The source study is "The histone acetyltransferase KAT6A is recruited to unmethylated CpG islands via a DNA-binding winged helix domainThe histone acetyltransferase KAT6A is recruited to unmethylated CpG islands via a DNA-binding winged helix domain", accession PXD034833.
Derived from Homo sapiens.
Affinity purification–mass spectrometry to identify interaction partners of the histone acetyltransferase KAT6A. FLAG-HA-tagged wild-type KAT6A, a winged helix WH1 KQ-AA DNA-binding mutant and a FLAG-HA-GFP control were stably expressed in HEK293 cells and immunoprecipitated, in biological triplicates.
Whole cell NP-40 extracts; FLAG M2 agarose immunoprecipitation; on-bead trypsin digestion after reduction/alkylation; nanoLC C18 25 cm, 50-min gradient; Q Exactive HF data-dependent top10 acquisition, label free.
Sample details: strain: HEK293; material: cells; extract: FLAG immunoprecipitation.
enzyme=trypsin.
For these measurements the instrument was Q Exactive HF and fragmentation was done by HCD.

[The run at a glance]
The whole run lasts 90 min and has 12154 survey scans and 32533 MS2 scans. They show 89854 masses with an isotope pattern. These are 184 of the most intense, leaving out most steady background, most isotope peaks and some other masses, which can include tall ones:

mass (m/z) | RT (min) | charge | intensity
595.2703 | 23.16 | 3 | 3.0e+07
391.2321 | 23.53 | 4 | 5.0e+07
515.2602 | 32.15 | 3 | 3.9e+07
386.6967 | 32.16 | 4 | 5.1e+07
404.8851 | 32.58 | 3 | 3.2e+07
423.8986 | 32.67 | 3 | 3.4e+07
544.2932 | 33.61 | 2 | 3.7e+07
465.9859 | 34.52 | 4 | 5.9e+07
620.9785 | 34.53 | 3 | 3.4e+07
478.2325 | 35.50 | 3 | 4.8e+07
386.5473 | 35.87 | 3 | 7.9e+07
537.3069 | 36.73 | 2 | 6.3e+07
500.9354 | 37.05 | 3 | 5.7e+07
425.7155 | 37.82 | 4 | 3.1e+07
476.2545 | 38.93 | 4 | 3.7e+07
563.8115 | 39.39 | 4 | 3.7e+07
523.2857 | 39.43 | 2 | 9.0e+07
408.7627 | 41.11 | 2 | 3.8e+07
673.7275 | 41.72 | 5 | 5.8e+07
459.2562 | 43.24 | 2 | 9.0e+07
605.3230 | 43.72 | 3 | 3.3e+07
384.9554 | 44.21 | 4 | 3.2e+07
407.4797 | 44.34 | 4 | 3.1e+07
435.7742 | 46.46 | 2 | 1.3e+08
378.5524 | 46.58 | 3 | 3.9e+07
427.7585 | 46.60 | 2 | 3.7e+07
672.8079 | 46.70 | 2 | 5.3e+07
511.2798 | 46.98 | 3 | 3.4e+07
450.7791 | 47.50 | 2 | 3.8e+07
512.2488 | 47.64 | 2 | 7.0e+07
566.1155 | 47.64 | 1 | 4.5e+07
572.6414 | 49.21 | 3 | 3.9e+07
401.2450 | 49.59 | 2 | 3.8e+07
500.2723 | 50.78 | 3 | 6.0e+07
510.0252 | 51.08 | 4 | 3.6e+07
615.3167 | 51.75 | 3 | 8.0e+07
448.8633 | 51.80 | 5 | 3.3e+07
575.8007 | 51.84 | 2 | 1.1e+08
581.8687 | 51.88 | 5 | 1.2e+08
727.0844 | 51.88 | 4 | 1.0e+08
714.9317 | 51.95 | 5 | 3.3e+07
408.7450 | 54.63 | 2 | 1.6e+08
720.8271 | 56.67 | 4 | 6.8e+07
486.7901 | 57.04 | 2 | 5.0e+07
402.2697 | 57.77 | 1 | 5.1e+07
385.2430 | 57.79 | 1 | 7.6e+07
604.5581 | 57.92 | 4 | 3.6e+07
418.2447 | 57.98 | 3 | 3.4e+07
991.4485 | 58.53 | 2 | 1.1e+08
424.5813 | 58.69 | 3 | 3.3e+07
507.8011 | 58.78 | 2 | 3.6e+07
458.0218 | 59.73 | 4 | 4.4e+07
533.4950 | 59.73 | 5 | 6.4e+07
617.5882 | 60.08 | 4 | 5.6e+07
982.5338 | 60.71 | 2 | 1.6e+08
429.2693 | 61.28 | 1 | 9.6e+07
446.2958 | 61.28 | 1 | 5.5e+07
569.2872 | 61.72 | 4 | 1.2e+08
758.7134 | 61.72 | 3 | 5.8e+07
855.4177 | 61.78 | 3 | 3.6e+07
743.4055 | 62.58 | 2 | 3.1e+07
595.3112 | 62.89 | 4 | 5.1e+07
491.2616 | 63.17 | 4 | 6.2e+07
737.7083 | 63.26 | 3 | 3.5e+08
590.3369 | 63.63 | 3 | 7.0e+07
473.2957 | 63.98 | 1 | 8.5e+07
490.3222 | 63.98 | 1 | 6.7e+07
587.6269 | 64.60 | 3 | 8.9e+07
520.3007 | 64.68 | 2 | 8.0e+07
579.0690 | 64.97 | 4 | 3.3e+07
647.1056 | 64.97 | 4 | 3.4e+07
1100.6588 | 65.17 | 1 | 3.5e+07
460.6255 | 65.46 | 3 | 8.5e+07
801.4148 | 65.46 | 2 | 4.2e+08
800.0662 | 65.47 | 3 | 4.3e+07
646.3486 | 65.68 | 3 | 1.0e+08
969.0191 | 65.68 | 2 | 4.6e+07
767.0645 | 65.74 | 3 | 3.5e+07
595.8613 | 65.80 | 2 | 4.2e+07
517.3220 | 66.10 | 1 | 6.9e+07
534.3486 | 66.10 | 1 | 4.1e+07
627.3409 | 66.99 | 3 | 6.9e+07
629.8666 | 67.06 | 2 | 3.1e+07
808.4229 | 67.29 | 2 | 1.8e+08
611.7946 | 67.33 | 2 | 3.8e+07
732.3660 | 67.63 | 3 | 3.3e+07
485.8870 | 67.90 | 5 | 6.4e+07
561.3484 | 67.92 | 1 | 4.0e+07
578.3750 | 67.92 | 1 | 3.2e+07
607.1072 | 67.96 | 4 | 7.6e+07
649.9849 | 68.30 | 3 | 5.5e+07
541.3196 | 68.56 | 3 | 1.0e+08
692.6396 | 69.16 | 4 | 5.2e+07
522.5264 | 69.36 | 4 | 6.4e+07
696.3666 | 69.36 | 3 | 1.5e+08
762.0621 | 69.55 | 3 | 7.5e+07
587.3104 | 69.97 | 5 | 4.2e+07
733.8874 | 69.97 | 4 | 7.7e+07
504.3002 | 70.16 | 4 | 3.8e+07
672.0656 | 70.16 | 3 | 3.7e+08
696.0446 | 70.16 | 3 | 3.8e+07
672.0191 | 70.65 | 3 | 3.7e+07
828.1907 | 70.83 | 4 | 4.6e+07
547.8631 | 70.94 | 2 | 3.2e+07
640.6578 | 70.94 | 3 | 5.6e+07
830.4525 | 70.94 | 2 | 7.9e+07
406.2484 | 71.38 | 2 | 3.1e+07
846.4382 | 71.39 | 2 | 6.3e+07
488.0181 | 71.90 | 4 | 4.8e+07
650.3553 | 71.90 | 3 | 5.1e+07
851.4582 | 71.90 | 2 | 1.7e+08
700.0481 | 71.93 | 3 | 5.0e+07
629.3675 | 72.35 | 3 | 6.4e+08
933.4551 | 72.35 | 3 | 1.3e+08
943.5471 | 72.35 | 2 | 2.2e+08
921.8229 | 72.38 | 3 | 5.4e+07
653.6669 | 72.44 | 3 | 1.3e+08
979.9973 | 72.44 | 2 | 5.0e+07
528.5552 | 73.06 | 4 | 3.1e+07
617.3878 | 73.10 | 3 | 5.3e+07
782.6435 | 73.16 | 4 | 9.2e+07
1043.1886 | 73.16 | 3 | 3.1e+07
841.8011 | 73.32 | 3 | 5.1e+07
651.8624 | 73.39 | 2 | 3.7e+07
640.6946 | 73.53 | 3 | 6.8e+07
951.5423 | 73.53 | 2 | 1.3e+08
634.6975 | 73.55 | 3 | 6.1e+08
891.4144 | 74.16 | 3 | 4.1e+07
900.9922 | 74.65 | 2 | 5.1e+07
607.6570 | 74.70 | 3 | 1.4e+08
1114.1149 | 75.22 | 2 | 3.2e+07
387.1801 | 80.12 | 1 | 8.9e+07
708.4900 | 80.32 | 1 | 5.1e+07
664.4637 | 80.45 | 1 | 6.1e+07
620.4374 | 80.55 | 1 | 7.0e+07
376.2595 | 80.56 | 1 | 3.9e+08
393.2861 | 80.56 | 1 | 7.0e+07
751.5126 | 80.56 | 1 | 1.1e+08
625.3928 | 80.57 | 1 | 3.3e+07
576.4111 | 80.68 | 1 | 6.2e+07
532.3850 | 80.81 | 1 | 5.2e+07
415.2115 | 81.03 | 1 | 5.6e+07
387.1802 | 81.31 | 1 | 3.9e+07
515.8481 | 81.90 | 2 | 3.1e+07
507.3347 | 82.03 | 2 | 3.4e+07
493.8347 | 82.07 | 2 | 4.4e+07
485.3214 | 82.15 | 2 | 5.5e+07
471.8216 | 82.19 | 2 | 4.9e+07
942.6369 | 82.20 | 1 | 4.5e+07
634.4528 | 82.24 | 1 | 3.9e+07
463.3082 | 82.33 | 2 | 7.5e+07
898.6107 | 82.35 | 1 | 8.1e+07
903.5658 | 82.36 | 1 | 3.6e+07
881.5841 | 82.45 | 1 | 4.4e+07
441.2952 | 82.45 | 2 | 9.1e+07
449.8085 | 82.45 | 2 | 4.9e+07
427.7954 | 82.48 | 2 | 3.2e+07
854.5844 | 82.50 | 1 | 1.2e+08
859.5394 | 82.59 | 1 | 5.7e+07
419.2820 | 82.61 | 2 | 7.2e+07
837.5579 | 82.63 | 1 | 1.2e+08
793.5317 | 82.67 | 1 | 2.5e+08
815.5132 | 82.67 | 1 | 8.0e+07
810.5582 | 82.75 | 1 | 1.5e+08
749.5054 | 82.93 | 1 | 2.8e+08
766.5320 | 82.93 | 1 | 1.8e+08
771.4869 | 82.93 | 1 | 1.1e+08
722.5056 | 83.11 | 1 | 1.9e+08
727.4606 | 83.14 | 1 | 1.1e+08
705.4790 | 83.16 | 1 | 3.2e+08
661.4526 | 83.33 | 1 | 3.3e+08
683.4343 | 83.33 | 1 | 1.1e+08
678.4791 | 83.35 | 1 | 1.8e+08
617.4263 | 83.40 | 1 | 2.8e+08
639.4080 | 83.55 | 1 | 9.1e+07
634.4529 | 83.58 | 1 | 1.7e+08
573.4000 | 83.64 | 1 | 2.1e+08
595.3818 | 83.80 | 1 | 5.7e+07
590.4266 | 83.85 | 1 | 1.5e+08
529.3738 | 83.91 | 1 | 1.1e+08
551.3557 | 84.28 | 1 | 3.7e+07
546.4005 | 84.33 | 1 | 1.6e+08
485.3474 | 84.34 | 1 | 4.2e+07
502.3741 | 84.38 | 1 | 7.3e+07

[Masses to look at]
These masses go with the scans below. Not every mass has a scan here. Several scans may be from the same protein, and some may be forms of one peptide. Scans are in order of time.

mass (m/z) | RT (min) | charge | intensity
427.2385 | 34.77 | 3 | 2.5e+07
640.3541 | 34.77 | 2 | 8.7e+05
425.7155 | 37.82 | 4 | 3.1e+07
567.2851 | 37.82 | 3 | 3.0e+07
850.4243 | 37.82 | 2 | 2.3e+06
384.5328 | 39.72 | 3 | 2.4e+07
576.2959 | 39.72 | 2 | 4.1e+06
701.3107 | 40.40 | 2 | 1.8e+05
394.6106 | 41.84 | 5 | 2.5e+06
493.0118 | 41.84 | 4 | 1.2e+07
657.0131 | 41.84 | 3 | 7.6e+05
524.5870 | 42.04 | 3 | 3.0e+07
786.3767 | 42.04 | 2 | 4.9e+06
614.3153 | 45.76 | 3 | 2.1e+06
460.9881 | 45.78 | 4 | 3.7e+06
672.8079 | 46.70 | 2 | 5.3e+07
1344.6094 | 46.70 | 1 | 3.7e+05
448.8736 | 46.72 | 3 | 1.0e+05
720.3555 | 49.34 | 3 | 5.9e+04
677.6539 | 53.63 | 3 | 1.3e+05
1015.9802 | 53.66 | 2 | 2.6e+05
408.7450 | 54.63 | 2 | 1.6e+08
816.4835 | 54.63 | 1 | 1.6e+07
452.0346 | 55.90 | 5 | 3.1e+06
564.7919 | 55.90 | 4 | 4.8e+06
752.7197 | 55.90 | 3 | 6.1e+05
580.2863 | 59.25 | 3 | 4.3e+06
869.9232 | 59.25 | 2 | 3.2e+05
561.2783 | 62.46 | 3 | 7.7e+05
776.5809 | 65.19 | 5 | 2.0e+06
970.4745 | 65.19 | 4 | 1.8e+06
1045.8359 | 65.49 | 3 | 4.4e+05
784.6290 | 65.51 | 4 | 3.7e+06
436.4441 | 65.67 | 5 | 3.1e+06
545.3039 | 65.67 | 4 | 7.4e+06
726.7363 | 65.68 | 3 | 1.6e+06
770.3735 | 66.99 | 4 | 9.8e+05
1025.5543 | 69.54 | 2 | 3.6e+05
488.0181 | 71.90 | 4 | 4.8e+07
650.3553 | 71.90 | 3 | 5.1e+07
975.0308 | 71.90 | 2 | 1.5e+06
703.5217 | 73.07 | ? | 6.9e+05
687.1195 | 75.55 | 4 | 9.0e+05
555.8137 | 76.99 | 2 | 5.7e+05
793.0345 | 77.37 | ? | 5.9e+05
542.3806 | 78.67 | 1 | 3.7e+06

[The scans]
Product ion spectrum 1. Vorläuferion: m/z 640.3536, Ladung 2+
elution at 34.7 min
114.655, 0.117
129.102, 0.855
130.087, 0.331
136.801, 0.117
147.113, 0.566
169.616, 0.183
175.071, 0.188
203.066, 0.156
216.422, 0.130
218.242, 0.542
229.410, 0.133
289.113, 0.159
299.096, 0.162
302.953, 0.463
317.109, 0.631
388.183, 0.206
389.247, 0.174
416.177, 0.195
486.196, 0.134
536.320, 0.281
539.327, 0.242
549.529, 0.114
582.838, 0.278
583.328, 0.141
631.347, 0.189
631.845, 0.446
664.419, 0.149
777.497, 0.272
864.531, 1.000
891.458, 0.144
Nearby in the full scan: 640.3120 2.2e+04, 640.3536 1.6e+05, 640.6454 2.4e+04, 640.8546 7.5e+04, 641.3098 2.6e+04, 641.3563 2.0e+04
Best hit: DSNVSLKFNKK [firm]
Source protein: Histone acetyltransferase KAT6A (KAT6A, Q92794)
Ions assigned: y1-H2O = 129.102 | y1-NH3 = 130.087 | y1 = 147.113 | a2 = 175.071 | b2 = 203.066 | a3 = 289.113 | b3-H2O = 299.096 | b3 = 317.109 | a4 = 388.183 | y3 = 389.247 | b4 = 416.177 | y4 = 536.320 | y9++ = 539.327 | y10++ = 582.838 | p-H2O++ = 631.347 | p-NH3++ = 631.845 | y5 = 664.419 | y6 = 777.497 | y7 = 864.531 | b8 = 891.458

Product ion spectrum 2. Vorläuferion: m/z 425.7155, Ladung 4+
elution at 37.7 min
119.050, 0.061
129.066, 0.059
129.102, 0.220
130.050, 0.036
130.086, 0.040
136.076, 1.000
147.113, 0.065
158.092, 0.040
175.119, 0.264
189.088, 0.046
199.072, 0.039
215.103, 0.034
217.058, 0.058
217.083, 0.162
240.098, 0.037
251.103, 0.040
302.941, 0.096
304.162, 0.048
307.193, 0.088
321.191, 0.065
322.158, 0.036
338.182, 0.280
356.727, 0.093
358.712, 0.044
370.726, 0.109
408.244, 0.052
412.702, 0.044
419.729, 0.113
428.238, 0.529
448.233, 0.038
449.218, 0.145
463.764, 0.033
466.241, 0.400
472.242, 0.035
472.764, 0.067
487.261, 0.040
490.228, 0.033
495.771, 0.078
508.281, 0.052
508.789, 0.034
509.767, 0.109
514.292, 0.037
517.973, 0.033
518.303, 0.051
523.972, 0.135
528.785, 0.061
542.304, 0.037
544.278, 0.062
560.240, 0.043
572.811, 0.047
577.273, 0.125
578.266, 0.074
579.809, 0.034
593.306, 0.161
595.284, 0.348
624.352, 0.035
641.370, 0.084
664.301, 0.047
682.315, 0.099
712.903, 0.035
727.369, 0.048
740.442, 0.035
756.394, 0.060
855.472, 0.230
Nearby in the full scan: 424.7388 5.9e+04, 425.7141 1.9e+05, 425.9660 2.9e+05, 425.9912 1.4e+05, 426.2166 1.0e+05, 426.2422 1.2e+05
Best hit: KARGEVVDYSEQYR [firm]
Source protein: Histone acetyltransferase KAT6A (KAT6A, Q92794)
Ions assigned: Y immonium = 136.076 | y1-NH3 = 158.092 | y1 = 175.119 | int SE-CO = 189.088 | int SE-H2O = 199.072 | int VD = 215.103 | int SE = 217.083 | int YS = 251.103 | b6++ = 321.191 | y2 = 338.182 | b7++ = 370.726 | b8-NH3++ = 419.729 | b8++ = 428.238 | y3-H2O = 448.233 | y3-NH3 = 449.218 | y3 = 466.241 | b9++ = 509.767 | b5 = 542.304 | b10-H2O++ = 544.278 | y4-H2O = 577.273 | y4 = 595.284 | b6-NH3 = 624.352 | b6 = 641.370 | y5-H2O = 664.301 | y5 = 682.315 | b7 = 740.442 | b8 = 855.472

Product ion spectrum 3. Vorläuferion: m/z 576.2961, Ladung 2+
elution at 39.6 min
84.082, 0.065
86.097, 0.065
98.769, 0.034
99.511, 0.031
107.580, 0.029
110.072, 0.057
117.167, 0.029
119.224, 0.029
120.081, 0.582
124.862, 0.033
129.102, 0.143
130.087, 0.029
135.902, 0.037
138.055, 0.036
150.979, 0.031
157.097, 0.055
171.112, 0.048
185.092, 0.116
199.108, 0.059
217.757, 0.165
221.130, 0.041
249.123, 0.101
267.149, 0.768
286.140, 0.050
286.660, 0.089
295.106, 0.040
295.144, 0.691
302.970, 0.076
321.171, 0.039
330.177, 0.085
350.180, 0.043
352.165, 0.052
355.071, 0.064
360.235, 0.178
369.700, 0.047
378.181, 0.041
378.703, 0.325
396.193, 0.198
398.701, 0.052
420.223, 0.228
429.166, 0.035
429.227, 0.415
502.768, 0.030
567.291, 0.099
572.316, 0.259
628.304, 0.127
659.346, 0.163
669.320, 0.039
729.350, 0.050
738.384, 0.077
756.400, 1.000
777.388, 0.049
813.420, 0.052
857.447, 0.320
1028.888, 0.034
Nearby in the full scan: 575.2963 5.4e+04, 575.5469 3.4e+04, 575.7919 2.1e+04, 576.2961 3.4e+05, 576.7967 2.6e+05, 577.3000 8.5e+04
Best hit: FFTPSPDGRK [firm]
Source protein: Histone acetyltransferase KAT6A (KAT6A, Q92794)
Ions assigned: K-NH3 immonium = 84.082 | F immonium = 120.081 | y1-H2O = 129.102 | y1-NH3 = 130.087 | int PS-CO = 157.097 | int TP-CO = 171.112 | int PS = 185.092 | int TP = 199.108 | int FT-CO = 221.130 | int FT = 249.123 | a2 = 267.149 | int TPS = 286.140 | y5++ = 286.660 | b2 = 295.144 | y6-H2O++ = 321.171 | y6++ = 330.177 | y3 = 360.235 | y7-H2O++ = 369.700 | b3-H2O = 378.181 | y7++ = 378.703 | b3 = 396.193 | y8-H2O++ = 420.223 | y8++ = 429.227 | p-H2O++ = 567.291 | y5 = 572.316 | y6 = 659.346 | y7-H2O = 738.384 | y7 = 756.400 | y8 = 857.447

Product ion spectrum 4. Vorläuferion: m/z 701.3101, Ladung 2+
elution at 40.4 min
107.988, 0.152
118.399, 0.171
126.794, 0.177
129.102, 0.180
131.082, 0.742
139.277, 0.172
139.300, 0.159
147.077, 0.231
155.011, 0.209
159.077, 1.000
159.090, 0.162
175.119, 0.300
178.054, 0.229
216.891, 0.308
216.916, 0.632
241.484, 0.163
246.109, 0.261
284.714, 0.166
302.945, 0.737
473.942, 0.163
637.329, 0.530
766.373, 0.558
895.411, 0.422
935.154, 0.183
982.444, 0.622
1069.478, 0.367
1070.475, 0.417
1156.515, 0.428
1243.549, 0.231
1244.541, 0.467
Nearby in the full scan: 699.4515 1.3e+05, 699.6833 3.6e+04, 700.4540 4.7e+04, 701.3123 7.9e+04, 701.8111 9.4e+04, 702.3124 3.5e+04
Best hit: SASSSSEEGYLER [firm]
Source protein: Histone acetyltransferase KAT6A (KAT6A, Q92794)
Ions assigned: a2 = 131.082 | b2 = 159.077 | y1 = 175.119 | b3 = 246.109 | y5 = 637.329 | y6 = 766.373 | y7 = 895.411 | y8 = 982.444 | y9 = 1069.478 | y9 isotope = 1070.475 | y10 = 1156.515 | y11 = 1243.549

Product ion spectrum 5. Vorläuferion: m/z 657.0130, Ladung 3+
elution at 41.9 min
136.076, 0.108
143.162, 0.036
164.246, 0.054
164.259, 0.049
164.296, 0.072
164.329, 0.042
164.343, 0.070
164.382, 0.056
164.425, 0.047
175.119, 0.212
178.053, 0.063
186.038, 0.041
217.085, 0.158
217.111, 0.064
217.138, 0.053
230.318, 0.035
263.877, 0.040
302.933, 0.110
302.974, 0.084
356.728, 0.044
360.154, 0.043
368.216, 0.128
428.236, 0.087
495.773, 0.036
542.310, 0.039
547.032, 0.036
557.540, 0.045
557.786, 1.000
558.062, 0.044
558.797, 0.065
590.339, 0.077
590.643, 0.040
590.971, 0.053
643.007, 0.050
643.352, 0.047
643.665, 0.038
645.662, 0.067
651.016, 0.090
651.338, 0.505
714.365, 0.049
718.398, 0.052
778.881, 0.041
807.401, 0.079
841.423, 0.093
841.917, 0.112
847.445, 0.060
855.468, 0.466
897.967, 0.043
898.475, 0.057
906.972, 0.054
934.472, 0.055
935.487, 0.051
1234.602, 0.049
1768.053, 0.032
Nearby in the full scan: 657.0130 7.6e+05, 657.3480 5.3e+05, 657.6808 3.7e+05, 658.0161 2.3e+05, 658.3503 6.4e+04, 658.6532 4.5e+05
Relative to scan 2, the neutral mass is about 269.18 Da heavier. Recurring here: scan 2's b5, b8, b8++ and y1.
Best hit: KARGEVVDYSEQYRIR [good]
Source protein: Histone acetyltransferase KAT6A (KAT6A, Q92794)
Ions assigned: Y immonium = 136.076 | y1 = 175.119 | y5++ = 368.216 | b8++ = 428.236 | b5 = 542.310 | y8++ = 557.786 | y4-NH3 = 590.339 | p-H2O+++ = 651.016 | p-NH3+++ = 651.338 | y11++ = 714.365 | y5-NH3 = 718.398 | y12++ = 778.881 | y13++ = 807.401 | b14++ = 841.423 | y6-NH3 = 847.445 | b8 = 855.468 | b15++ = 897.967 | b15++ isotope = 898.475 | y7-NH3 = 934.472 | b11 = 1234.602

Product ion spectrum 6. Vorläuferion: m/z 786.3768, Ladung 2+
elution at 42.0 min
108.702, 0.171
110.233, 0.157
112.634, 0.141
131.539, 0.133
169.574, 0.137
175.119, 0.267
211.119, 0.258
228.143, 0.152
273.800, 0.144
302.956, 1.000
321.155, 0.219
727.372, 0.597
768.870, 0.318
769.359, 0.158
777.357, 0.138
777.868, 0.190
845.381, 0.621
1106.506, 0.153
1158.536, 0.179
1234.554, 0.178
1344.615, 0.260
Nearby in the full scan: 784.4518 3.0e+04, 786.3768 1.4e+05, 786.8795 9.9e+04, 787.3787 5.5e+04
Best hit: ARGEVVDYSEQYR [firm]
Source protein: Histone acetyltransferase KAT6A (KAT6A, Q92794)
Ions assigned: y1 = 175.119 | b2-NH3 = 211.119 | b2 = 228.143 | y2-NH3 = 321.155 | b7 = 727.372 | p-H2O++ = 777.357 | p-NH3++ = 777.868 | y6 = 845.381 | b10 = 1106.506 | y9 = 1158.536 | b11 = 1234.554 | y11 = 1344.615

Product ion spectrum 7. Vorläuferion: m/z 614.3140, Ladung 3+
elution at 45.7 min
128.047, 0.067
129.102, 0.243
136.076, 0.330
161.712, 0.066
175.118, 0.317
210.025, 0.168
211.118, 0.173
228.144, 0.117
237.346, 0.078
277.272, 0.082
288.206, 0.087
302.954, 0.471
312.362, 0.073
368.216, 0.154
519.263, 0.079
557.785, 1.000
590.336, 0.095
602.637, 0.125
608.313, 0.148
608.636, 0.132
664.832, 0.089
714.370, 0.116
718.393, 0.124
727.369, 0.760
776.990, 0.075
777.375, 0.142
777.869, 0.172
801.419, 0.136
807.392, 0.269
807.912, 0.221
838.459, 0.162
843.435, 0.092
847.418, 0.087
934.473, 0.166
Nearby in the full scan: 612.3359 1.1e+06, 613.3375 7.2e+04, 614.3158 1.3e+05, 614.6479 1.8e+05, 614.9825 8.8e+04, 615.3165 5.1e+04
Compared with scan 5, the neutral mass is about 128.10 Da lighter. Shared peaks include that scan's y1, y5++, y8++, y11++ and y13++. Moved by the same mass, divided by the ion's charge: scan 5's b8 to 727.369 (b7 here), b14++ to 777.375 (b13++ here).
Best hit: ARGEVVDYSEQYRIR [firm]
Source protein: Histone acetyltransferase KAT6A (KAT6A, Q92794)
Ions assigned: Y immonium = 136.076 | y1 = 175.118 | b2-NH3 = 211.118 | b2 = 228.144 | y2 = 288.206 | y5++ = 368.216 | y8++ = 557.785 | y4-NH3 = 590.336 | p-H2O+++ = 608.313 | p-NH3+++ = 608.636 | y10++ = 664.832 | y11++ = 714.370 | y5-NH3 = 718.393 | b7 = 727.369 | b13++ = 777.375 | y13++ = 807.392 | y7-NH3 = 934.473

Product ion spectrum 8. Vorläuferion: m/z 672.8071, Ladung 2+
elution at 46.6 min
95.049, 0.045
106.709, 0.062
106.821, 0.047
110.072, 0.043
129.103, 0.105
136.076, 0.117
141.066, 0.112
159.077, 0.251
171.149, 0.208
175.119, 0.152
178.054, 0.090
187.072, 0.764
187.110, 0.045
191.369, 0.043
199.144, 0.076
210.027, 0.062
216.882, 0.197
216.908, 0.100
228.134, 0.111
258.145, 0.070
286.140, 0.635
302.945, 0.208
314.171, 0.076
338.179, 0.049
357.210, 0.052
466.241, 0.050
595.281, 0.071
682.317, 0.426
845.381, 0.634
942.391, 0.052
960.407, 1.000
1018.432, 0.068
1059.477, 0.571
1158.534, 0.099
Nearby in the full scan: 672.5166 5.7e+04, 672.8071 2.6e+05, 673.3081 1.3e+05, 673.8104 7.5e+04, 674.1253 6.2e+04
Against scan 6, the neutral mass is about 227.14 Da lighter. Shared peaks include scan 6's y1, y6 and y9.
Best hit: GEVVDYSEQYR [firm]
Source protein: Histone acetyltransferase KAT6A (KAT6A, Q92794)
Ions assigned: Y immonium = 136.076 | a2 = 159.077 | int VV-CO = 171.149 | y1 = 175.119 | b2 = 187.072 | int VV = 199.144 | a3 = 258.145 | b3 = 286.140 | int VVD = 314.171 | y2 = 338.179 | y3 = 466.241 | y4 = 595.281 | y5 = 682.317 | y6 = 845.381 | y7-H2O = 942.391 | y7 = 960.407 | y8 = 1059.477 | y9 = 1158.534

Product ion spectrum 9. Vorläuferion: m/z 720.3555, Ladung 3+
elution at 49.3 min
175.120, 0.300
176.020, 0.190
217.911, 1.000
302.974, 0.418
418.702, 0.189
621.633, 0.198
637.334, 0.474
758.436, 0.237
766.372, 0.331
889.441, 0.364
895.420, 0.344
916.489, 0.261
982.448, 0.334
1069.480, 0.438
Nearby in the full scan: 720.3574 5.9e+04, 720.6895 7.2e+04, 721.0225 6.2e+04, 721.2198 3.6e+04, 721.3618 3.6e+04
Against scan 4, the neutral mass is about 757.44 Da heavier. Recurring here: that scan's y1, y5, y6, y7, y8 and y9.
Best hit: KITLSSQSASSSSEEGYLER [good]
Source protein: Histone acetyltransferase KAT6A (KAT6A, Q92794)
Ions assigned: y1 = 175.120 | y5 = 637.334 | b7 = 758.436 | y6 = 766.372 | y7 = 895.420 | y8 = 982.448 | y9 = 1069.480

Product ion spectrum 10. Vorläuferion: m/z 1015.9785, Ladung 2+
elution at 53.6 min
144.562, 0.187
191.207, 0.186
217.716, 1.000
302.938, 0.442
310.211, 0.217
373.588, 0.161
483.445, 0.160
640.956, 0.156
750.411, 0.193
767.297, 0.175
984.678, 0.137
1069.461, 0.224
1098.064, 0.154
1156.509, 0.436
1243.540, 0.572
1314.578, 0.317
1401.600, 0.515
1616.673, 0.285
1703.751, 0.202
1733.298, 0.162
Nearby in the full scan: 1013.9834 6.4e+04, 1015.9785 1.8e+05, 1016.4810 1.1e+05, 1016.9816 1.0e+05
Compared with scan 4, this peptide measures about 629.34 Da heavier. The peaks in common include that scan's y9, y10 and y11.
Best hit: ITLSSQSASSSSEEGYLER [good]
Source protein: Histone acetyltransferase KAT6A (KAT6A, Q92794)
Ions assigned: b3-H2O = 310.211 | y9 = 1069.461 | y10 = 1156.509 | y11 = 1243.540 | y12 = 1314.578 | y13 = 1401.600 | y15 = 1616.673 | y16 = 1703.751

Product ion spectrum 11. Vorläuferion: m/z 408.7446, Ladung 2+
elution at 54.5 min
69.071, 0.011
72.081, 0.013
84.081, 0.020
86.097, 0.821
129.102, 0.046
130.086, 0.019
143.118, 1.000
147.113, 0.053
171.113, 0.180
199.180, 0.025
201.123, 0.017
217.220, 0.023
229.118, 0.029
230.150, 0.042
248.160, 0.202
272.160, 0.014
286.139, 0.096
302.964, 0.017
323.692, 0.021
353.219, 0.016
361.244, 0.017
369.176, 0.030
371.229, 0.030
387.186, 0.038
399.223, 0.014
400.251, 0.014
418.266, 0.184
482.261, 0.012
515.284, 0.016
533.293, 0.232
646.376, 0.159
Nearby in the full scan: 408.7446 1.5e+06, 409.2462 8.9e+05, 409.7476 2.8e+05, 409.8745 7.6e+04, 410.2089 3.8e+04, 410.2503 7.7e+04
Best hit: GLIDGLTK [firm]
Source protein: Histone acetyltransferase KAT6A (KAT6A, Q92794) (or a close relative)
Ions assigned: K-NH3 immonium = 84.081 | L/I immonium = 86.097 | y1-H2O = 129.102 | y1-NH3 = 130.086 | a2 = 143.118 | y1 = 147.113 | b2 = 171.113 | y4-NH3++ = 201.123 | int ID = 229.118 | y2-H2O = 230.150 | y2 = 248.160 | int GLT = 272.160 | int IDG = 286.139 | y6++ = 323.692 | y3 = 361.244 | y7-H2O++ = 371.229 | int DGLT = 387.186 | b4 = 399.223 | y4-H2O = 400.251 | y4 = 418.266 | y5-H2O = 515.284 | y5 = 533.293 | y6 = 646.376

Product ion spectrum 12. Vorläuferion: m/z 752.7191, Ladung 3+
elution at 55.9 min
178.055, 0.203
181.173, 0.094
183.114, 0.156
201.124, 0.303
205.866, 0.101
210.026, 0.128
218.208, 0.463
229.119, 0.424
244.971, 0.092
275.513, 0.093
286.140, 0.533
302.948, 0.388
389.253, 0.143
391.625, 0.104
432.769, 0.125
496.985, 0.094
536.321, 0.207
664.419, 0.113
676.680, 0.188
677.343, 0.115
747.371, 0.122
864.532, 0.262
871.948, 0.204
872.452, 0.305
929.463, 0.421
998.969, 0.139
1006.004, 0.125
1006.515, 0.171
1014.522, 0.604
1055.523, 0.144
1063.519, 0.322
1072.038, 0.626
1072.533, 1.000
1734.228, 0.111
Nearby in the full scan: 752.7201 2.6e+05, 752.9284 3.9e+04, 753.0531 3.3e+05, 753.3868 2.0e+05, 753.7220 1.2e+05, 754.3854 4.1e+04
Compared with scan 1, this peptide measures about 976.44 Da heavier. The peaks in common include scan 1's y3, y4, y5 and y7.
Best hit: IDGLDFC(cam)RDSNVSLKFNKK [firm]
Source protein: Histone acetyltransferase KAT6A (KAT6A, Q92794)
Ions assigned: a2 = 201.124 | b2 = 229.119 | b3 = 286.140 | y3 = 389.253 | y7++ = 432.769 | y4 = 536.321 | y5 = 664.419 | y17+++ = 676.680 | y7 = 864.532 | y14++ = 871.948 | y14++ isotope = 872.452 | y15++ = 929.463 | y17-NH3++ = 1006.004 | y17-NH3++ isotope = 1006.515 | y17++ = 1014.522 | b18++ = 1055.523 | y18-NH3++ = 1063.519 | y18++ = 1072.038 | y18++ isotope = 1072.533

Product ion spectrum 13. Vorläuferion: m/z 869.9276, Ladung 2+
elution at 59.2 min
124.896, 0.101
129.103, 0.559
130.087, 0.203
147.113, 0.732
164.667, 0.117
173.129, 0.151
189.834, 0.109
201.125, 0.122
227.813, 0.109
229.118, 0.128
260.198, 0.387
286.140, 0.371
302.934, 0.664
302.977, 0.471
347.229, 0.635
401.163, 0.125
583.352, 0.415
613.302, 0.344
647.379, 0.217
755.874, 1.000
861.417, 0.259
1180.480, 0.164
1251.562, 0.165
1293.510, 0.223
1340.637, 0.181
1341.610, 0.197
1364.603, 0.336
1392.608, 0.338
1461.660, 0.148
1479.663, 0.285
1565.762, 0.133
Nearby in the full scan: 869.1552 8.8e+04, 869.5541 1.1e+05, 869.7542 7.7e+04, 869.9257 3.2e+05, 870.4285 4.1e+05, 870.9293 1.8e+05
Relative to scan 12, this peptide measures about 517.29 Da lighter. Recurring here: scan 12's b2 and b3. Moved by the same mass, divided by the ion's charge: scan 12's y7 to 347.229 (y3 here), y14++ to 613.302 (y10++ here), y17++ to 755.874 (y13++ here).
Best hit: IDGLDFC(cam)RDSNVSLK [firm]
Source protein: Histone acetyltransferase KAT6A (KAT6A, Q92794)
Ions assigned: y1-H2O = 129.103 | y1-NH3 = 130.087 | y1 = 147.113 | a2 = 201.125 | b2 = 229.118 | y2 = 260.198 | b3 = 286.140 | y3 = 347.229 | y10++ = 613.302 | y6 = 647.379 | y13++ = 755.874 | p-NH3++ = 861.417 | y11 = 1340.637 | b12 = 1392.608 | b13-H2O = 1461.660 | b13 = 1479.663

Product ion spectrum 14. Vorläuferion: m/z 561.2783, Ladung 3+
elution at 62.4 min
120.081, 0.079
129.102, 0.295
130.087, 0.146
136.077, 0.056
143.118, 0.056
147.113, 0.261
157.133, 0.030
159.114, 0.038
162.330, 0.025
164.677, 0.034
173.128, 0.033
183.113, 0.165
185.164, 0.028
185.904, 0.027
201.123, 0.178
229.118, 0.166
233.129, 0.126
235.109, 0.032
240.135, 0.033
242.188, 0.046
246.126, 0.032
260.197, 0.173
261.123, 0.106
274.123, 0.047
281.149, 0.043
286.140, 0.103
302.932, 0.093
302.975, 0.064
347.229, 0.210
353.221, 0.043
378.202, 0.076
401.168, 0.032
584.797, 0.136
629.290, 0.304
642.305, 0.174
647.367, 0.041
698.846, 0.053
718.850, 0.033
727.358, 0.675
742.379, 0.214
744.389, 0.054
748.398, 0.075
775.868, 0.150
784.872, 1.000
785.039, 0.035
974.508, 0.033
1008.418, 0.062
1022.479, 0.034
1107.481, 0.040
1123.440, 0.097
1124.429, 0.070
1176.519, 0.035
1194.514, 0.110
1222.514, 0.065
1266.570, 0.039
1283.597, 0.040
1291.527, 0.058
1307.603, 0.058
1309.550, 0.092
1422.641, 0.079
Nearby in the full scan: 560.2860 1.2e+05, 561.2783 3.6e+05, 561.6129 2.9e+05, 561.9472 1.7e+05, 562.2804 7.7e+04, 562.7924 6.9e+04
Against scan 13, this peptide measures about 57.03 Da lighter. Shared peaks include scan 13's b2, b3, y1, y2, y3 and y6. Moved by the same mass, divided by the ion's charge: scan 13's b13 to 1422.641, y10++ to 584.797, y11 to 1283.597, y13++ to 727.358.
Best hit: IDGLDFCRDSNVSLK [firm]
Source protein: Histone acetyltransferase KAT6A (KAT6A, Q92794)
Ions assigned: F immonium = 120.081 | y1-H2O = 129.102 | y1-NH3 = 130.087 | y1 = 147.113 | a2 = 201.123 | b2 = 229.118 | y2-H2O = 242.188 | y2 = 260.197 | b3 = 286.140 | y3 = 347.229 | int DGLD = 401.168 | y10++ = 584.797 | y11++ = 642.305 | y6 = 647.367 | y12++ = 698.846 | y13-NH3++ = 718.850 | y13++ = 727.358 | y7-H2O = 744.389 | y14-H2O++ = 775.868 | y14++ = 784.872 | y11-NH3 = 1266.570 | y11 = 1283.597 | b13 = 1422.641

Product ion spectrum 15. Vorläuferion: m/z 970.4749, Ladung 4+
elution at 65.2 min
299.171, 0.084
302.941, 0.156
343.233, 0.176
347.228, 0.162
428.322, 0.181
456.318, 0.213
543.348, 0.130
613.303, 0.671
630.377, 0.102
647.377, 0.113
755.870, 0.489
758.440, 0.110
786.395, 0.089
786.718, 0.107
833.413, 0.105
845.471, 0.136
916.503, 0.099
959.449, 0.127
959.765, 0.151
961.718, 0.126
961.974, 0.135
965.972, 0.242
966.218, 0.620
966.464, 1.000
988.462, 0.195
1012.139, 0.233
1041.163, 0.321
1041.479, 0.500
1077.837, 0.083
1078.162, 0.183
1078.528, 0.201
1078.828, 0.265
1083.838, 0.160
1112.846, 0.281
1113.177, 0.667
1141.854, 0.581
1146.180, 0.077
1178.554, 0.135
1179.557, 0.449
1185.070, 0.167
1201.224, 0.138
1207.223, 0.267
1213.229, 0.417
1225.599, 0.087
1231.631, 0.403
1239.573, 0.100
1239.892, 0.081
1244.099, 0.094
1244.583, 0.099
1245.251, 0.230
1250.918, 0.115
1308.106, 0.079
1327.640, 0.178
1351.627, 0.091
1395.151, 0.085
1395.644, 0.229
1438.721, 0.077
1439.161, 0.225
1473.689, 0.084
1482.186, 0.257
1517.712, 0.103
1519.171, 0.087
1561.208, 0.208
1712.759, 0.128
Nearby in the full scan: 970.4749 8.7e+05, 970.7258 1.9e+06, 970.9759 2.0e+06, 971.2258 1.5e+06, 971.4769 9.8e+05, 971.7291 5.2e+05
Relative to scan 13, this peptide measures about 2140.03 Da heavier. The peaks in common include that scan's y3, y6, y10++ and y13++.
Best hit: KITLSSQSASSSSEEGYLERIDGLDFC(cam)RDSNVSLK [firm]
Source protein: Histone acetyltransferase KAT6A (KAT6A, Q92794)
Ions assigned: b3 = 343.233 | y3 = 347.228 | a4 = 428.322 | b4 = 456.318 | b5 = 543.348 | y10++ = 613.303 | b6 = 630.377 | y6 = 647.377 | y13++ = 755.870 | b7 = 758.440 | y20+++ = 786.395 | b8 = 845.471 | b9 = 916.503 | y25+++ = 959.449 | p-H2O++++ = 965.972 | p-NH3++++ = 966.218 | p-NH3++++ isotope = 966.464 | y26+++ = 988.462 | y27+++ = 1012.139 | y28+++ = 1041.163 | b29+++ = 1078.162 | y9 = 1078.528 | y29+++ = 1083.838 | y30+++ = 1112.846 | y30+++ isotope = 1113.177 | y31+++ = 1141.854 | y32+++ = 1179.557 | b22++ = 1185.070 | b33+++ = 1207.223 | y33+++ = 1213.229 | y10 = 1225.599 | y34+++ = 1250.918 | y22++ = 1308.106 | b25++ = 1327.640 | y23++ = 1351.627 | y24++ = 1395.151 | y24++ isotope = 1395.644 | y26-NH3++ = 1473.689 | y26++ = 1482.186 | y27++ = 1517.712 | y28++ = 1561.208

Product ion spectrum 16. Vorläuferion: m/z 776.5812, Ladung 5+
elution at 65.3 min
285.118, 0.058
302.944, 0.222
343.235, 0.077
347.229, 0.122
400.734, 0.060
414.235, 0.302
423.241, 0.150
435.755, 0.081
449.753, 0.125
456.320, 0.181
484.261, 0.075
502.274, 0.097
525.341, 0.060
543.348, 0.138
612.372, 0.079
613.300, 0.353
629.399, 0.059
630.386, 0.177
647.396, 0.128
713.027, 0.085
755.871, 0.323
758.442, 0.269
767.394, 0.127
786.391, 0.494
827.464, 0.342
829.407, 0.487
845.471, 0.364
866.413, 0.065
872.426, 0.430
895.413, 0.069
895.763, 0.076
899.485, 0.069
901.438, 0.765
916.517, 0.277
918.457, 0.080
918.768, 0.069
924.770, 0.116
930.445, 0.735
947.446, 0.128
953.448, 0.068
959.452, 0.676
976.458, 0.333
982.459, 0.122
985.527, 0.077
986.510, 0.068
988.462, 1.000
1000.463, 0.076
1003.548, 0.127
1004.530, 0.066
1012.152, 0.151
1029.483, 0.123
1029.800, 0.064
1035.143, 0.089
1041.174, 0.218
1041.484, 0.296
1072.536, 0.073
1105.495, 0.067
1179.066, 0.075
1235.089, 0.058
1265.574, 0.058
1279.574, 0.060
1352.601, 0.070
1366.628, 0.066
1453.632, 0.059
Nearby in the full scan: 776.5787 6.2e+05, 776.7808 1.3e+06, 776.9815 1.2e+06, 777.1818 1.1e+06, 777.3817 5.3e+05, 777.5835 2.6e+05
Same neutral mass as scan 15, at another charge and at about the same time. Recurring here: scan 15's b9, y3, y10++, y13++, y20+++, y25+++, y26+++ and y27+++.
Best hit: KITLSSQSASSSSEEGYLERIDGLDFC(cam)RDSNVSLK [firm]
Source protein: Histone acetyltransferase KAT6A (KAT6A, Q92794)
Ions assigned: b3 = 343.235 | y3 = 347.229 | b8-H2O++ = 414.235 | b8++ = 423.241 | b9-H2O++ = 449.753 | b4 = 456.320 | b10++ = 502.274 | b5-H2O = 525.341 | b5 = 543.348 | b6-H2O = 612.372 | y10++ = 613.300 | b6 = 630.386 | y18+++ = 713.027 | y13++ = 755.871 | b7 = 758.442 | y19+++ = 767.394 | y20+++ = 786.391 | b8-H2O = 827.464 | y21+++ = 829.407 | b8 = 845.471 | y22+++ = 872.426 | b9-NH3 = 899.485 | y23+++ = 901.438 | b9 = 916.517 | y24+++ = 930.445 | y25+++ = 959.452 | b10-H2O = 985.527 | b10-NH3 = 986.510 | y26+++ = 988.462 | b10 = 1003.548 | y27+++ = 1012.152 | y20++ = 1179.066 | y21-NH3++ = 1235.089

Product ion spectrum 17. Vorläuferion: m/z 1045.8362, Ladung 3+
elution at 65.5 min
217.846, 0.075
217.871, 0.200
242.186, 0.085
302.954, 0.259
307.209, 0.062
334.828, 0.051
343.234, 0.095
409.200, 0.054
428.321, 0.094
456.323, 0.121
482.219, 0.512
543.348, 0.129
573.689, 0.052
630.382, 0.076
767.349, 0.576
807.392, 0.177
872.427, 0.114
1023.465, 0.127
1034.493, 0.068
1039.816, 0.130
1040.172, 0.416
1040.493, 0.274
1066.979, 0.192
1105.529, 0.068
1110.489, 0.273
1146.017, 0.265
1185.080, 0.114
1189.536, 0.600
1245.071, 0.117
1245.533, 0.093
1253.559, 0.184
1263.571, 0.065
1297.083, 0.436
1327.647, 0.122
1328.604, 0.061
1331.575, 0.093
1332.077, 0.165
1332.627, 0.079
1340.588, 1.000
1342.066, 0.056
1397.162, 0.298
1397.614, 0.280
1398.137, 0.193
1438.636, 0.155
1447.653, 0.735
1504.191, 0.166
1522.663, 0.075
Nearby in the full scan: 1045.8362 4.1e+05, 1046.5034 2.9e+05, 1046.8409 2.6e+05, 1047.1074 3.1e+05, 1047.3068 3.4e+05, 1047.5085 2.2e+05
Relative to scan 16, the neutral mass is about 743.38 Da lighter. Recurring here: that scan's b3, b4, b5 and b6. Moved by the same mass, divided by the ion's charge: scan 16's y20++ to 807.392 (y13++ here).
Best hit: KITLSSQSASSSSEEGYLERIDGLDFC(cam)R [firm]
Source protein: Histone acetyltransferase KAT6A (KAT6A, Q92794)
Ions assigned: b2 = 242.186 | b3 = 343.234 | a4 = 428.321 | b4 = 456.323 | y3 = 482.219 | b5 = 543.348 | b6 = 630.382 | y6 = 767.349 | y13++ = 807.392 | y17++ = 1023.465 | p-H2O+++ = 1039.816 | p-NH3+++ = 1040.172 | y18++ = 1066.979 | y19++ = 1110.489 | y20++ = 1146.017 | b22++ = 1185.080 | y21++ = 1189.536 | y22++ = 1253.559 | y10-NH3 = 1263.571 | y23++ = 1297.083 | b25++ = 1327.647 | y24-H2O++ = 1331.575 | y24-NH3++ = 1332.077 | y24++ = 1340.588 | y26-H2O++ = 1438.636 | y26++ = 1447.653 | y27++ = 1504.191

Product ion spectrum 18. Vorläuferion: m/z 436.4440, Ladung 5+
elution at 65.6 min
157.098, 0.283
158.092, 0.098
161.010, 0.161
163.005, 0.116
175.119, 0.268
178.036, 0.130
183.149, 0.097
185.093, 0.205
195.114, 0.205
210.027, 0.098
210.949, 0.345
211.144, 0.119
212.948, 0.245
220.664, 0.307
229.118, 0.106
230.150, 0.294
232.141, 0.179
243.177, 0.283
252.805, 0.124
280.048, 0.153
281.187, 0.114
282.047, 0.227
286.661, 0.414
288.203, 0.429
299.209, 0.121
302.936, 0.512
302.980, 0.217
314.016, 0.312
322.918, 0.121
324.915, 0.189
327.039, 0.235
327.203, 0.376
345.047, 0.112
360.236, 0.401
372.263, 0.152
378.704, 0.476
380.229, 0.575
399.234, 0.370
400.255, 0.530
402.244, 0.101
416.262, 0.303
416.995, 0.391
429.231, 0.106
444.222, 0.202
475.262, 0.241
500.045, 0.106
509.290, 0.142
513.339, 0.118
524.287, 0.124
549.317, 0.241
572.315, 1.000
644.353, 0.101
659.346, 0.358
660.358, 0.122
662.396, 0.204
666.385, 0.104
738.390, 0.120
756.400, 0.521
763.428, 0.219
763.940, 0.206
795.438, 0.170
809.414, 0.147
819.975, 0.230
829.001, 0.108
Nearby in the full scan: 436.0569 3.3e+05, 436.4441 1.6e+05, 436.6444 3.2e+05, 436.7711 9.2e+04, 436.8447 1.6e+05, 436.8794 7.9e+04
Compared with scan 3, this peptide measures about 1026.61 Da heavier. The peaks in common include scan 3's y3, y5, y5++, y6, y7, y7++ and y8++.
Best hit: TKGLIDGLTKFFTPSPDGRK [good]
Source protein: Histone acetyltransferase KAT6A (KAT6A, Q92794)
Ions assigned: b2 = 230.150 | y7+++ = 252.805 | y5++ = 286.661 | int KGL = 299.209 | y3 = 360.236 | a4 = 372.263 | y7++ = 378.704 | b4 = 400.255 | y8++ = 429.231 | y4 = 475.262 | b5 = 513.339 | int TKFF = 524.287 | y5 = 572.315 | y6 = 659.346 | y7-H2O = 738.390 | y7 = 756.400 | b15-NH3++ = 795.438

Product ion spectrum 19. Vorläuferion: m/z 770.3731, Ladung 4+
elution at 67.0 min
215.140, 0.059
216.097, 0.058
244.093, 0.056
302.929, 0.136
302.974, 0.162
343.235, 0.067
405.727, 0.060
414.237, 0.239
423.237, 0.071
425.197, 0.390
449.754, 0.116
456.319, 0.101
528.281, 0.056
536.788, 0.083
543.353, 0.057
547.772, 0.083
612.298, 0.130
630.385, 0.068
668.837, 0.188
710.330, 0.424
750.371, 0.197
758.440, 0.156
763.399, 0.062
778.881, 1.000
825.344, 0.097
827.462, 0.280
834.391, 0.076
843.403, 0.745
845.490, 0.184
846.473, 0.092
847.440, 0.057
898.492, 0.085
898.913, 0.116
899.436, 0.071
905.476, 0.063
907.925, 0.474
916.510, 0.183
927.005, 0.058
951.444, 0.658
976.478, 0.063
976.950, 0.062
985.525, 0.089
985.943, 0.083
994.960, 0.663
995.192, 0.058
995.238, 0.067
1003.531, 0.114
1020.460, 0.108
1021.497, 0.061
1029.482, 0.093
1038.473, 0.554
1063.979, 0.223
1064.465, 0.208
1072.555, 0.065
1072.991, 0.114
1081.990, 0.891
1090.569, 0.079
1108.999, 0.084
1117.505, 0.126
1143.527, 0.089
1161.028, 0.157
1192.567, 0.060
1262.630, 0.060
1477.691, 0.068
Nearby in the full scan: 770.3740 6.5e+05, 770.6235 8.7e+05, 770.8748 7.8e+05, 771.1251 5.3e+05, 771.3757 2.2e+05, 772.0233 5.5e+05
Relative to scan 17, this peptide measures about 57.02 Da lighter. The peaks in common include scan 17's b3, b4, b5 and b6. Moved by the same mass, divided by the ion's charge: scan 17's y3 to 425.197, y6 to 710.330, y13++ to 778.881, y17++ to 994.960, y18++ to 1038.473.
Best hit: KITLSSQSASSSSEEGYLERIDGLDFCR [firm]
Source protein: Histone acetyltransferase KAT6A (KAT6A, Q92794)
Ions assigned: int IT = 215.140 | int SQ = 216.097 | b3 = 343.235 | b8-H2O++ = 414.237 | b8++ = 423.237 | y3 = 425.197 | b9-H2O++ = 449.754 | b4 = 456.319 | b11-H2O++ = 536.788 | b5 = 543.353 | y9++ = 547.772 | y10++ = 612.298 | b6 = 630.385 | y11++ = 668.837 | y6 = 710.330 | y12++ = 750.371 | b7 = 758.440 | y13++ = 778.881 | b8-H2O = 827.462 | y14-H2O++ = 834.391 | y14++ = 843.403 | b9-H2O = 898.492 | y15-H2O++ = 898.913 | y15++ = 907.925 | b9 = 916.510 | y16++ = 951.444 | b10-H2O = 985.525 | y17-H2O++ = 985.943 | y17++ = 994.960 | b10 = 1003.531 | y18-H2O++ = 1029.482 | y18++ = 1038.473 | b11-H2O = 1072.555 | y19-H2O++ = 1072.991 | y19++ = 1081.990 | b11 = 1090.569 | y20-NH3++ = 1108.999 | y20++ = 1117.505 | y21++ = 1161.028

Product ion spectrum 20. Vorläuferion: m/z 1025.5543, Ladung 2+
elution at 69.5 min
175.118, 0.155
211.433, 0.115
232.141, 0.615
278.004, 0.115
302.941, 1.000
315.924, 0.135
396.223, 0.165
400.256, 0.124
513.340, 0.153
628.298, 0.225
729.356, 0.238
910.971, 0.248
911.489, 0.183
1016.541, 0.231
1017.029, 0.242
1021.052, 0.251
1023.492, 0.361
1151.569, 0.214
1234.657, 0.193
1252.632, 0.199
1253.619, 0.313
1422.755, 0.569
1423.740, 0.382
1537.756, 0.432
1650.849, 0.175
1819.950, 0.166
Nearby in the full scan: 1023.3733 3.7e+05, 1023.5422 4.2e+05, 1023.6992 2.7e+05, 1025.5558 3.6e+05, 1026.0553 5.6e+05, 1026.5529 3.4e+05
Against scan 18, the neutral mass is about 128.09 Da lighter. Shared peaks include that scan's b4 and b5. Moved by the same mass: scan 18's y3 to 232.141 (y2 here), y7 to 628.298 (y6 here).
Best hit: TKGLIDGLTKFFTPSPDGR [firm]
Source protein: Histone acetyltransferase KAT6A (KAT6A, Q92794) (or a close relative)
Ions assigned: y1 = 175.118 | y2 = 232.141 | b4 = 400.256 | b5 = 513.340 | y6 = 628.298 | y7 = 729.356 | y17++ = 910.971 | p-H2O++ = 1016.541 | p-NH3++ = 1017.029 | y9 = 1023.492 | y10 = 1151.569 | y11 = 1252.632 | y13 = 1422.755 | y14 = 1537.756 | y15 = 1650.849

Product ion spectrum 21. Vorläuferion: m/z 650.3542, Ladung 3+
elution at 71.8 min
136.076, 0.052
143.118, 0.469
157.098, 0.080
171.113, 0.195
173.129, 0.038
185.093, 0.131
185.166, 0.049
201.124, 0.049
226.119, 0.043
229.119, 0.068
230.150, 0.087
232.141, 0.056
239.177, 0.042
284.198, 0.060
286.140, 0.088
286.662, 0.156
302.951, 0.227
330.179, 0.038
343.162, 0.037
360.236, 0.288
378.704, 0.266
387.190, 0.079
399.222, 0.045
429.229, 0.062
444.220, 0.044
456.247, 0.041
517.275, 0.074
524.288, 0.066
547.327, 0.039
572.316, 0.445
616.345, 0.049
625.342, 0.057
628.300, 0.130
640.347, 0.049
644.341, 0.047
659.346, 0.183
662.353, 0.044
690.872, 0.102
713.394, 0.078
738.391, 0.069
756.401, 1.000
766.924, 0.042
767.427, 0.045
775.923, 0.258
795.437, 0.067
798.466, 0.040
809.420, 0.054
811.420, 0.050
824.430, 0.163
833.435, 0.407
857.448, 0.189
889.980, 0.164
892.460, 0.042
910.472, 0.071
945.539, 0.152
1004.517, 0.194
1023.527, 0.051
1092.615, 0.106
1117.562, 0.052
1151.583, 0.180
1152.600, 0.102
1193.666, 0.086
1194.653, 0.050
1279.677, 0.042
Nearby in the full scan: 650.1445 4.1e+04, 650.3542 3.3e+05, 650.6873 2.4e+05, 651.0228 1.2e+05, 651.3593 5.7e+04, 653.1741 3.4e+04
Relative to scan 18, the neutral mass is about 229.14 Da lighter. Shared peaks include that scan's y3, y5, y5++, y6, y7, y7++ and y8++. Shifted by that mass: that scan's b4 to 171.113 (b2 here), b5 to 284.198 (b3 here).
Best hit: GLIDGLTKFFTPSPDGRK [firm]
Source protein: Histone acetyltransferase KAT6A (KAT6A, Q92794)
Ions assigned: a2 = 143.118 | int PS-CO = 157.098 | b2 = 171.113 | int PS = 185.093 | int ID-CO = 201.124 | int ID = 229.119 | int TK = 230.150 | b3 = 284.198 | int IDG = 286.140 | y5++ = 286.662 | y6++ = 330.179 | y3 = 360.236 | y7++ = 378.704 | int DGLT = 387.190 | b4 = 399.222 | y8++ = 429.229 | b5 = 456.247 | int TKFF = 524.288 | y5 = 572.316 | y11++ = 640.347 | y6 = 659.346 | y12++ = 690.872 | y7-H2O = 738.391 | y7 = 756.401 | y14-H2O++ = 766.924 | y14-H2O++ isotope = 767.427 | y14++ = 775.923 | b8 = 798.466 | y15-H2O++ = 824.430 | y15++ = 833.435 | y8 = 857.448 | y16++ = 889.980 | b9 = 945.539 | y9 = 1004.517 | b10 = 1092.615 | y10 = 1151.583 | b11 = 1193.666 | y11 = 1279.677

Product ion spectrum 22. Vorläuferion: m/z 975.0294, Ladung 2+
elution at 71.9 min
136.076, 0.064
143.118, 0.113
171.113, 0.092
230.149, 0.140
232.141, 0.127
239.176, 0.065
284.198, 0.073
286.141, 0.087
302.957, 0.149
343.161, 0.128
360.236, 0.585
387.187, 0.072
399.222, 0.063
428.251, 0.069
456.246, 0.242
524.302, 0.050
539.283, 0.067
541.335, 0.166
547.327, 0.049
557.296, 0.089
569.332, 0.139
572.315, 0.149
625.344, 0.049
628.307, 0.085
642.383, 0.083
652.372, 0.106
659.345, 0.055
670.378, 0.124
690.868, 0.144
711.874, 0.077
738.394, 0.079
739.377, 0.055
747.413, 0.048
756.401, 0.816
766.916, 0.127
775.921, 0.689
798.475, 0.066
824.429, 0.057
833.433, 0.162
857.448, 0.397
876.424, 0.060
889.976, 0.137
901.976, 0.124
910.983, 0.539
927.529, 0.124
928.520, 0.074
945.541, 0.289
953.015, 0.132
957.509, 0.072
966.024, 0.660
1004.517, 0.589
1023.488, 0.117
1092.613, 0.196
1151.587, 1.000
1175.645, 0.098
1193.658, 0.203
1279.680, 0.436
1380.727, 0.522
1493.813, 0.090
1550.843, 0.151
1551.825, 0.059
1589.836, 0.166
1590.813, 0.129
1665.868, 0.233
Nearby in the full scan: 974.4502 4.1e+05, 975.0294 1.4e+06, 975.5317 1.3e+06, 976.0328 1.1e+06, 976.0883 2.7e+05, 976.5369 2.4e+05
Same neutral mass as scan 21, in a different charge state and at about the same time. The peaks in common include scan 21's y8, y9, y10, y11, y12++, y14++, y15++ and y16++.
Best hit: GLIDGLTKFFTPSPDGRK [firm]
Source protein: Histone acetyltransferase KAT6A (KAT6A, Q92794)
Ions assigned: a2 = 143.118 | b2 = 171.113 | int TK = 230.149 | b3 = 284.198 | int IDG = 286.141 | y3 = 360.236 | int DGLT = 387.187 | b4 = 399.222 | a5 = 428.251 | b5 = 456.246 | a6 = 541.335 | b6 = 569.332 | y5 = 572.315 | a7 = 642.383 | b7-H2O = 652.372 | y6 = 659.345 | b7 = 670.378 | y12++ = 690.868 | y7-H2O = 738.394 | y7-NH3 = 739.377 | y13++ = 747.413 | y7 = 756.401 | y14-H2O++ = 766.916 | y14++ = 775.921 | b8 = 798.475 | y15-H2O++ = 824.429 | y15++ = 833.433 | y8 = 857.448 | y16++ = 889.976 | b17++ = 901.976 | b9-H2O = 927.529 | b9-NH3 = 928.520 | b9 = 945.541 | p-H2O++ = 966.024 | y9 = 1004.517 | b10 = 1092.613 | y10 = 1151.587 | b11-H2O = 1175.645 | b11 = 1193.658 | y11 = 1279.680 | y12 = 1380.727 | y13 = 1493.813 | y14 = 1550.843 | b15 = 1589.836 | y15 = 1665.868

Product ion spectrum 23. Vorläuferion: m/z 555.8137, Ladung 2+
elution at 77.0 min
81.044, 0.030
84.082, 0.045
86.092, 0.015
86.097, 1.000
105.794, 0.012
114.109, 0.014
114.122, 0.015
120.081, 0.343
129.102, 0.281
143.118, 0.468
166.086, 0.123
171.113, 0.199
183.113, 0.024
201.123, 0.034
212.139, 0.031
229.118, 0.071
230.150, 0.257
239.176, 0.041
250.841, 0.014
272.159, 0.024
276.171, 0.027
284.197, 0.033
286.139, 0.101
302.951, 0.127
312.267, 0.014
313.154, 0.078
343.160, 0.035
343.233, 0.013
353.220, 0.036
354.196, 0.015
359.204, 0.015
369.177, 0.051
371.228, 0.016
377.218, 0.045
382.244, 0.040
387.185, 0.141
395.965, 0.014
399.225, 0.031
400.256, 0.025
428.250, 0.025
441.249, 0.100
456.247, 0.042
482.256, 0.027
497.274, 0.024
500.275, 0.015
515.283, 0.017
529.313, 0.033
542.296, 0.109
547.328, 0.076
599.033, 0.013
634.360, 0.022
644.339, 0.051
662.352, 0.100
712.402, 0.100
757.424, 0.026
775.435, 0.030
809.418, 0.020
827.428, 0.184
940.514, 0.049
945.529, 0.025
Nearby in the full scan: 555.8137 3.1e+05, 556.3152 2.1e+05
Relative to scan 11, this peptide measures about 294.14 Da heavier. Shared peaks include scan 11's b2 and b4. Shifted by that mass: scan 11's y1 to 441.249 (y3 here), y2 to 542.296 (y4 here), y4 to 712.402 (y6 here), y5 to 827.428 (y7 here), y6 to 940.514 (y8 here).
Best hit: GLIDGLTKFF [firm]
Source protein: Histone acetyltransferase KAT6A (KAT6A, Q92794) (or a close relative)
Ions assigned: K-NH3 immonium = 84.082 | L/I immonium = 86.097 | F immonium = 120.081 | a2 = 143.118 | y1 = 166.086 | b2 = 171.113 | int ID-CO = 201.123 | int TK-H2O = 212.139 | int ID = 229.118 | int TK = 230.150 | int GLT = 272.159 | int KF = 276.171 | b3 = 284.197 | int IDG = 286.139 | y2 = 313.154 | int LTK = 343.233 | a4 = 371.228 | int TKF = 377.218 | int DGLT = 387.185 | b4 = 399.225 | int GLTK = 400.256 | a5 = 428.250 | y3 = 441.249 | b5 = 456.247 | y4 = 542.296 | y6 = 712.402 | y7-H2O = 809.418 | y7 = 827.428 | y8 = 940.514

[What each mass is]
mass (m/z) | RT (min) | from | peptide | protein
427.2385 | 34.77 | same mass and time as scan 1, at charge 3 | DSNVSLKFNKK | KAT6A
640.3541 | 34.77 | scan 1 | DSNVSLKFNKK | KAT6A
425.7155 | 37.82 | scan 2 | KARGEVVDYSEQYR | KAT6A
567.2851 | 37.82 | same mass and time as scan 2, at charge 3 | KARGEVVDYSEQYR | KAT6A
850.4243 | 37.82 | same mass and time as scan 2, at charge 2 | KARGEVVDYSEQYR | KAT6A
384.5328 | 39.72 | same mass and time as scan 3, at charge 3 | FFTPSPDGRK | KAT6A
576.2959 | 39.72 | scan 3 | FFTPSPDGRK | KAT6A
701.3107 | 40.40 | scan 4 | SASSSSEEGYLER | KAT6A
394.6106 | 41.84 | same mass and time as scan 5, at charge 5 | KARGEVVDYSEQYRIR | KAT6A
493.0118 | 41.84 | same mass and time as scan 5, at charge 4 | KARGEVVDYSEQYRIR | KAT6A
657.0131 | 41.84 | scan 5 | KARGEVVDYSEQYRIR | KAT6A
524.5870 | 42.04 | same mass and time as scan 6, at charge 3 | ARGEVVDYSEQYR | KAT6A
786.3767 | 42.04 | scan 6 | ARGEVVDYSEQYR | KAT6A
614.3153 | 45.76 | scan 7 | ARGEVVDYSEQYRIR | KAT6A
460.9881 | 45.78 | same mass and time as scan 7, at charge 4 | ARGEVVDYSEQYRIR | KAT6A
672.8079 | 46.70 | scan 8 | GEVVDYSEQYR | KAT6A
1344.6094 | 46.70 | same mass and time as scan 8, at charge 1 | GEVVDYSEQYR | KAT6A
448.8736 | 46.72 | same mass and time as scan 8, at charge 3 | GEVVDYSEQYR | KAT6A
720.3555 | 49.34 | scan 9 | KITLSSQSASSSSEEGYLER | KAT6A
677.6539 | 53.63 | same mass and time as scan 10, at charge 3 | ITLSSQSASSSSEEGYLER | KAT6A
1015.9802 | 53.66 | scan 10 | ITLSSQSASSSSEEGYLER | KAT6A
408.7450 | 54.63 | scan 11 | GLIDGLTK | KAT6A (or a close relative)
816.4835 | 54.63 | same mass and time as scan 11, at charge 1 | GLIDGLTK | KAT6A (or a close relative)
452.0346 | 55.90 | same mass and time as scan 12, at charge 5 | IDGLDFC(cam)RDSNVSLKFNKK | KAT6A
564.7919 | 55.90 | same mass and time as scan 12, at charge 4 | IDGLDFC(cam)RDSNVSLKFNKK | KAT6A
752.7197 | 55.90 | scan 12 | IDGLDFC(cam)RDSNVSLKFNKK | KAT6A
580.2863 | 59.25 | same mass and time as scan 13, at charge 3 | IDGLDFC(cam)RDSNVSLK | KAT6A
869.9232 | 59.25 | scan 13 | IDGLDFC(cam)RDSNVSLK | KAT6A
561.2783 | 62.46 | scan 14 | IDGLDFCRDSNVSLK | KAT6A
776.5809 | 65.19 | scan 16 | KITLSSQSASSSSEEGYLERIDGLDFC(cam)RDSNVSLK | KAT6A
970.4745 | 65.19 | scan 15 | KITLSSQSASSSSEEGYLERIDGLDFC(cam)RDSNVSLK | KAT6A
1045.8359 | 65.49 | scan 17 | KITLSSQSASSSSEEGYLERIDGLDFC(cam)R | KAT6A
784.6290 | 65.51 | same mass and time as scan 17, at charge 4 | KITLSSQSASSSSEEGYLERIDGLDFC(cam)R | KAT6A
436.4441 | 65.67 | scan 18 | TKGLIDGLTKFFTPSPDGRK | KAT6A
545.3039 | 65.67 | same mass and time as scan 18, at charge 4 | TKGLIDGLTKFFTPSPDGRK | KAT6A
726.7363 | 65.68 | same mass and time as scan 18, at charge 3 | TKGLIDGLTKFFTPSPDGRK | KAT6A
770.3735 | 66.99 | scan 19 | KITLSSQSASSSSEEGYLERIDGLDFCR | KAT6A
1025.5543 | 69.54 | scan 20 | TKGLIDGLTKFFTPSPDGR | KAT6A (or a close relative)
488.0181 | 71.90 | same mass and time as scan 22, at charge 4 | GLIDGLTKFFTPSPDGRK | KAT6A
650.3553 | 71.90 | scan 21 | GLIDGLTKFFTPSPDGRK | KAT6A
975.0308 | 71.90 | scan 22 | GLIDGLTKFFTPSPDGRK | KAT6A
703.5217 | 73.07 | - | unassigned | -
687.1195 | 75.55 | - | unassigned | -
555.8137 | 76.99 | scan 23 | GLIDGLTKFF | KAT6A (or a close relative)
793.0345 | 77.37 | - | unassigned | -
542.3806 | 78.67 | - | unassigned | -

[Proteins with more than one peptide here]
- Scans 1, 2, 3, 4, 5, 6, 7, 8, 9, 10, 11, 12, 13, 14, 15, 16, 17, 18, 19, 20, 21, 22 and 23: 19 peptides of Histone acetyltransferase KAT6A (KAT6A, Q92794). These scans cover residues 367-440 of its 2004 residues. 3 of the peptides could also come from a close relative.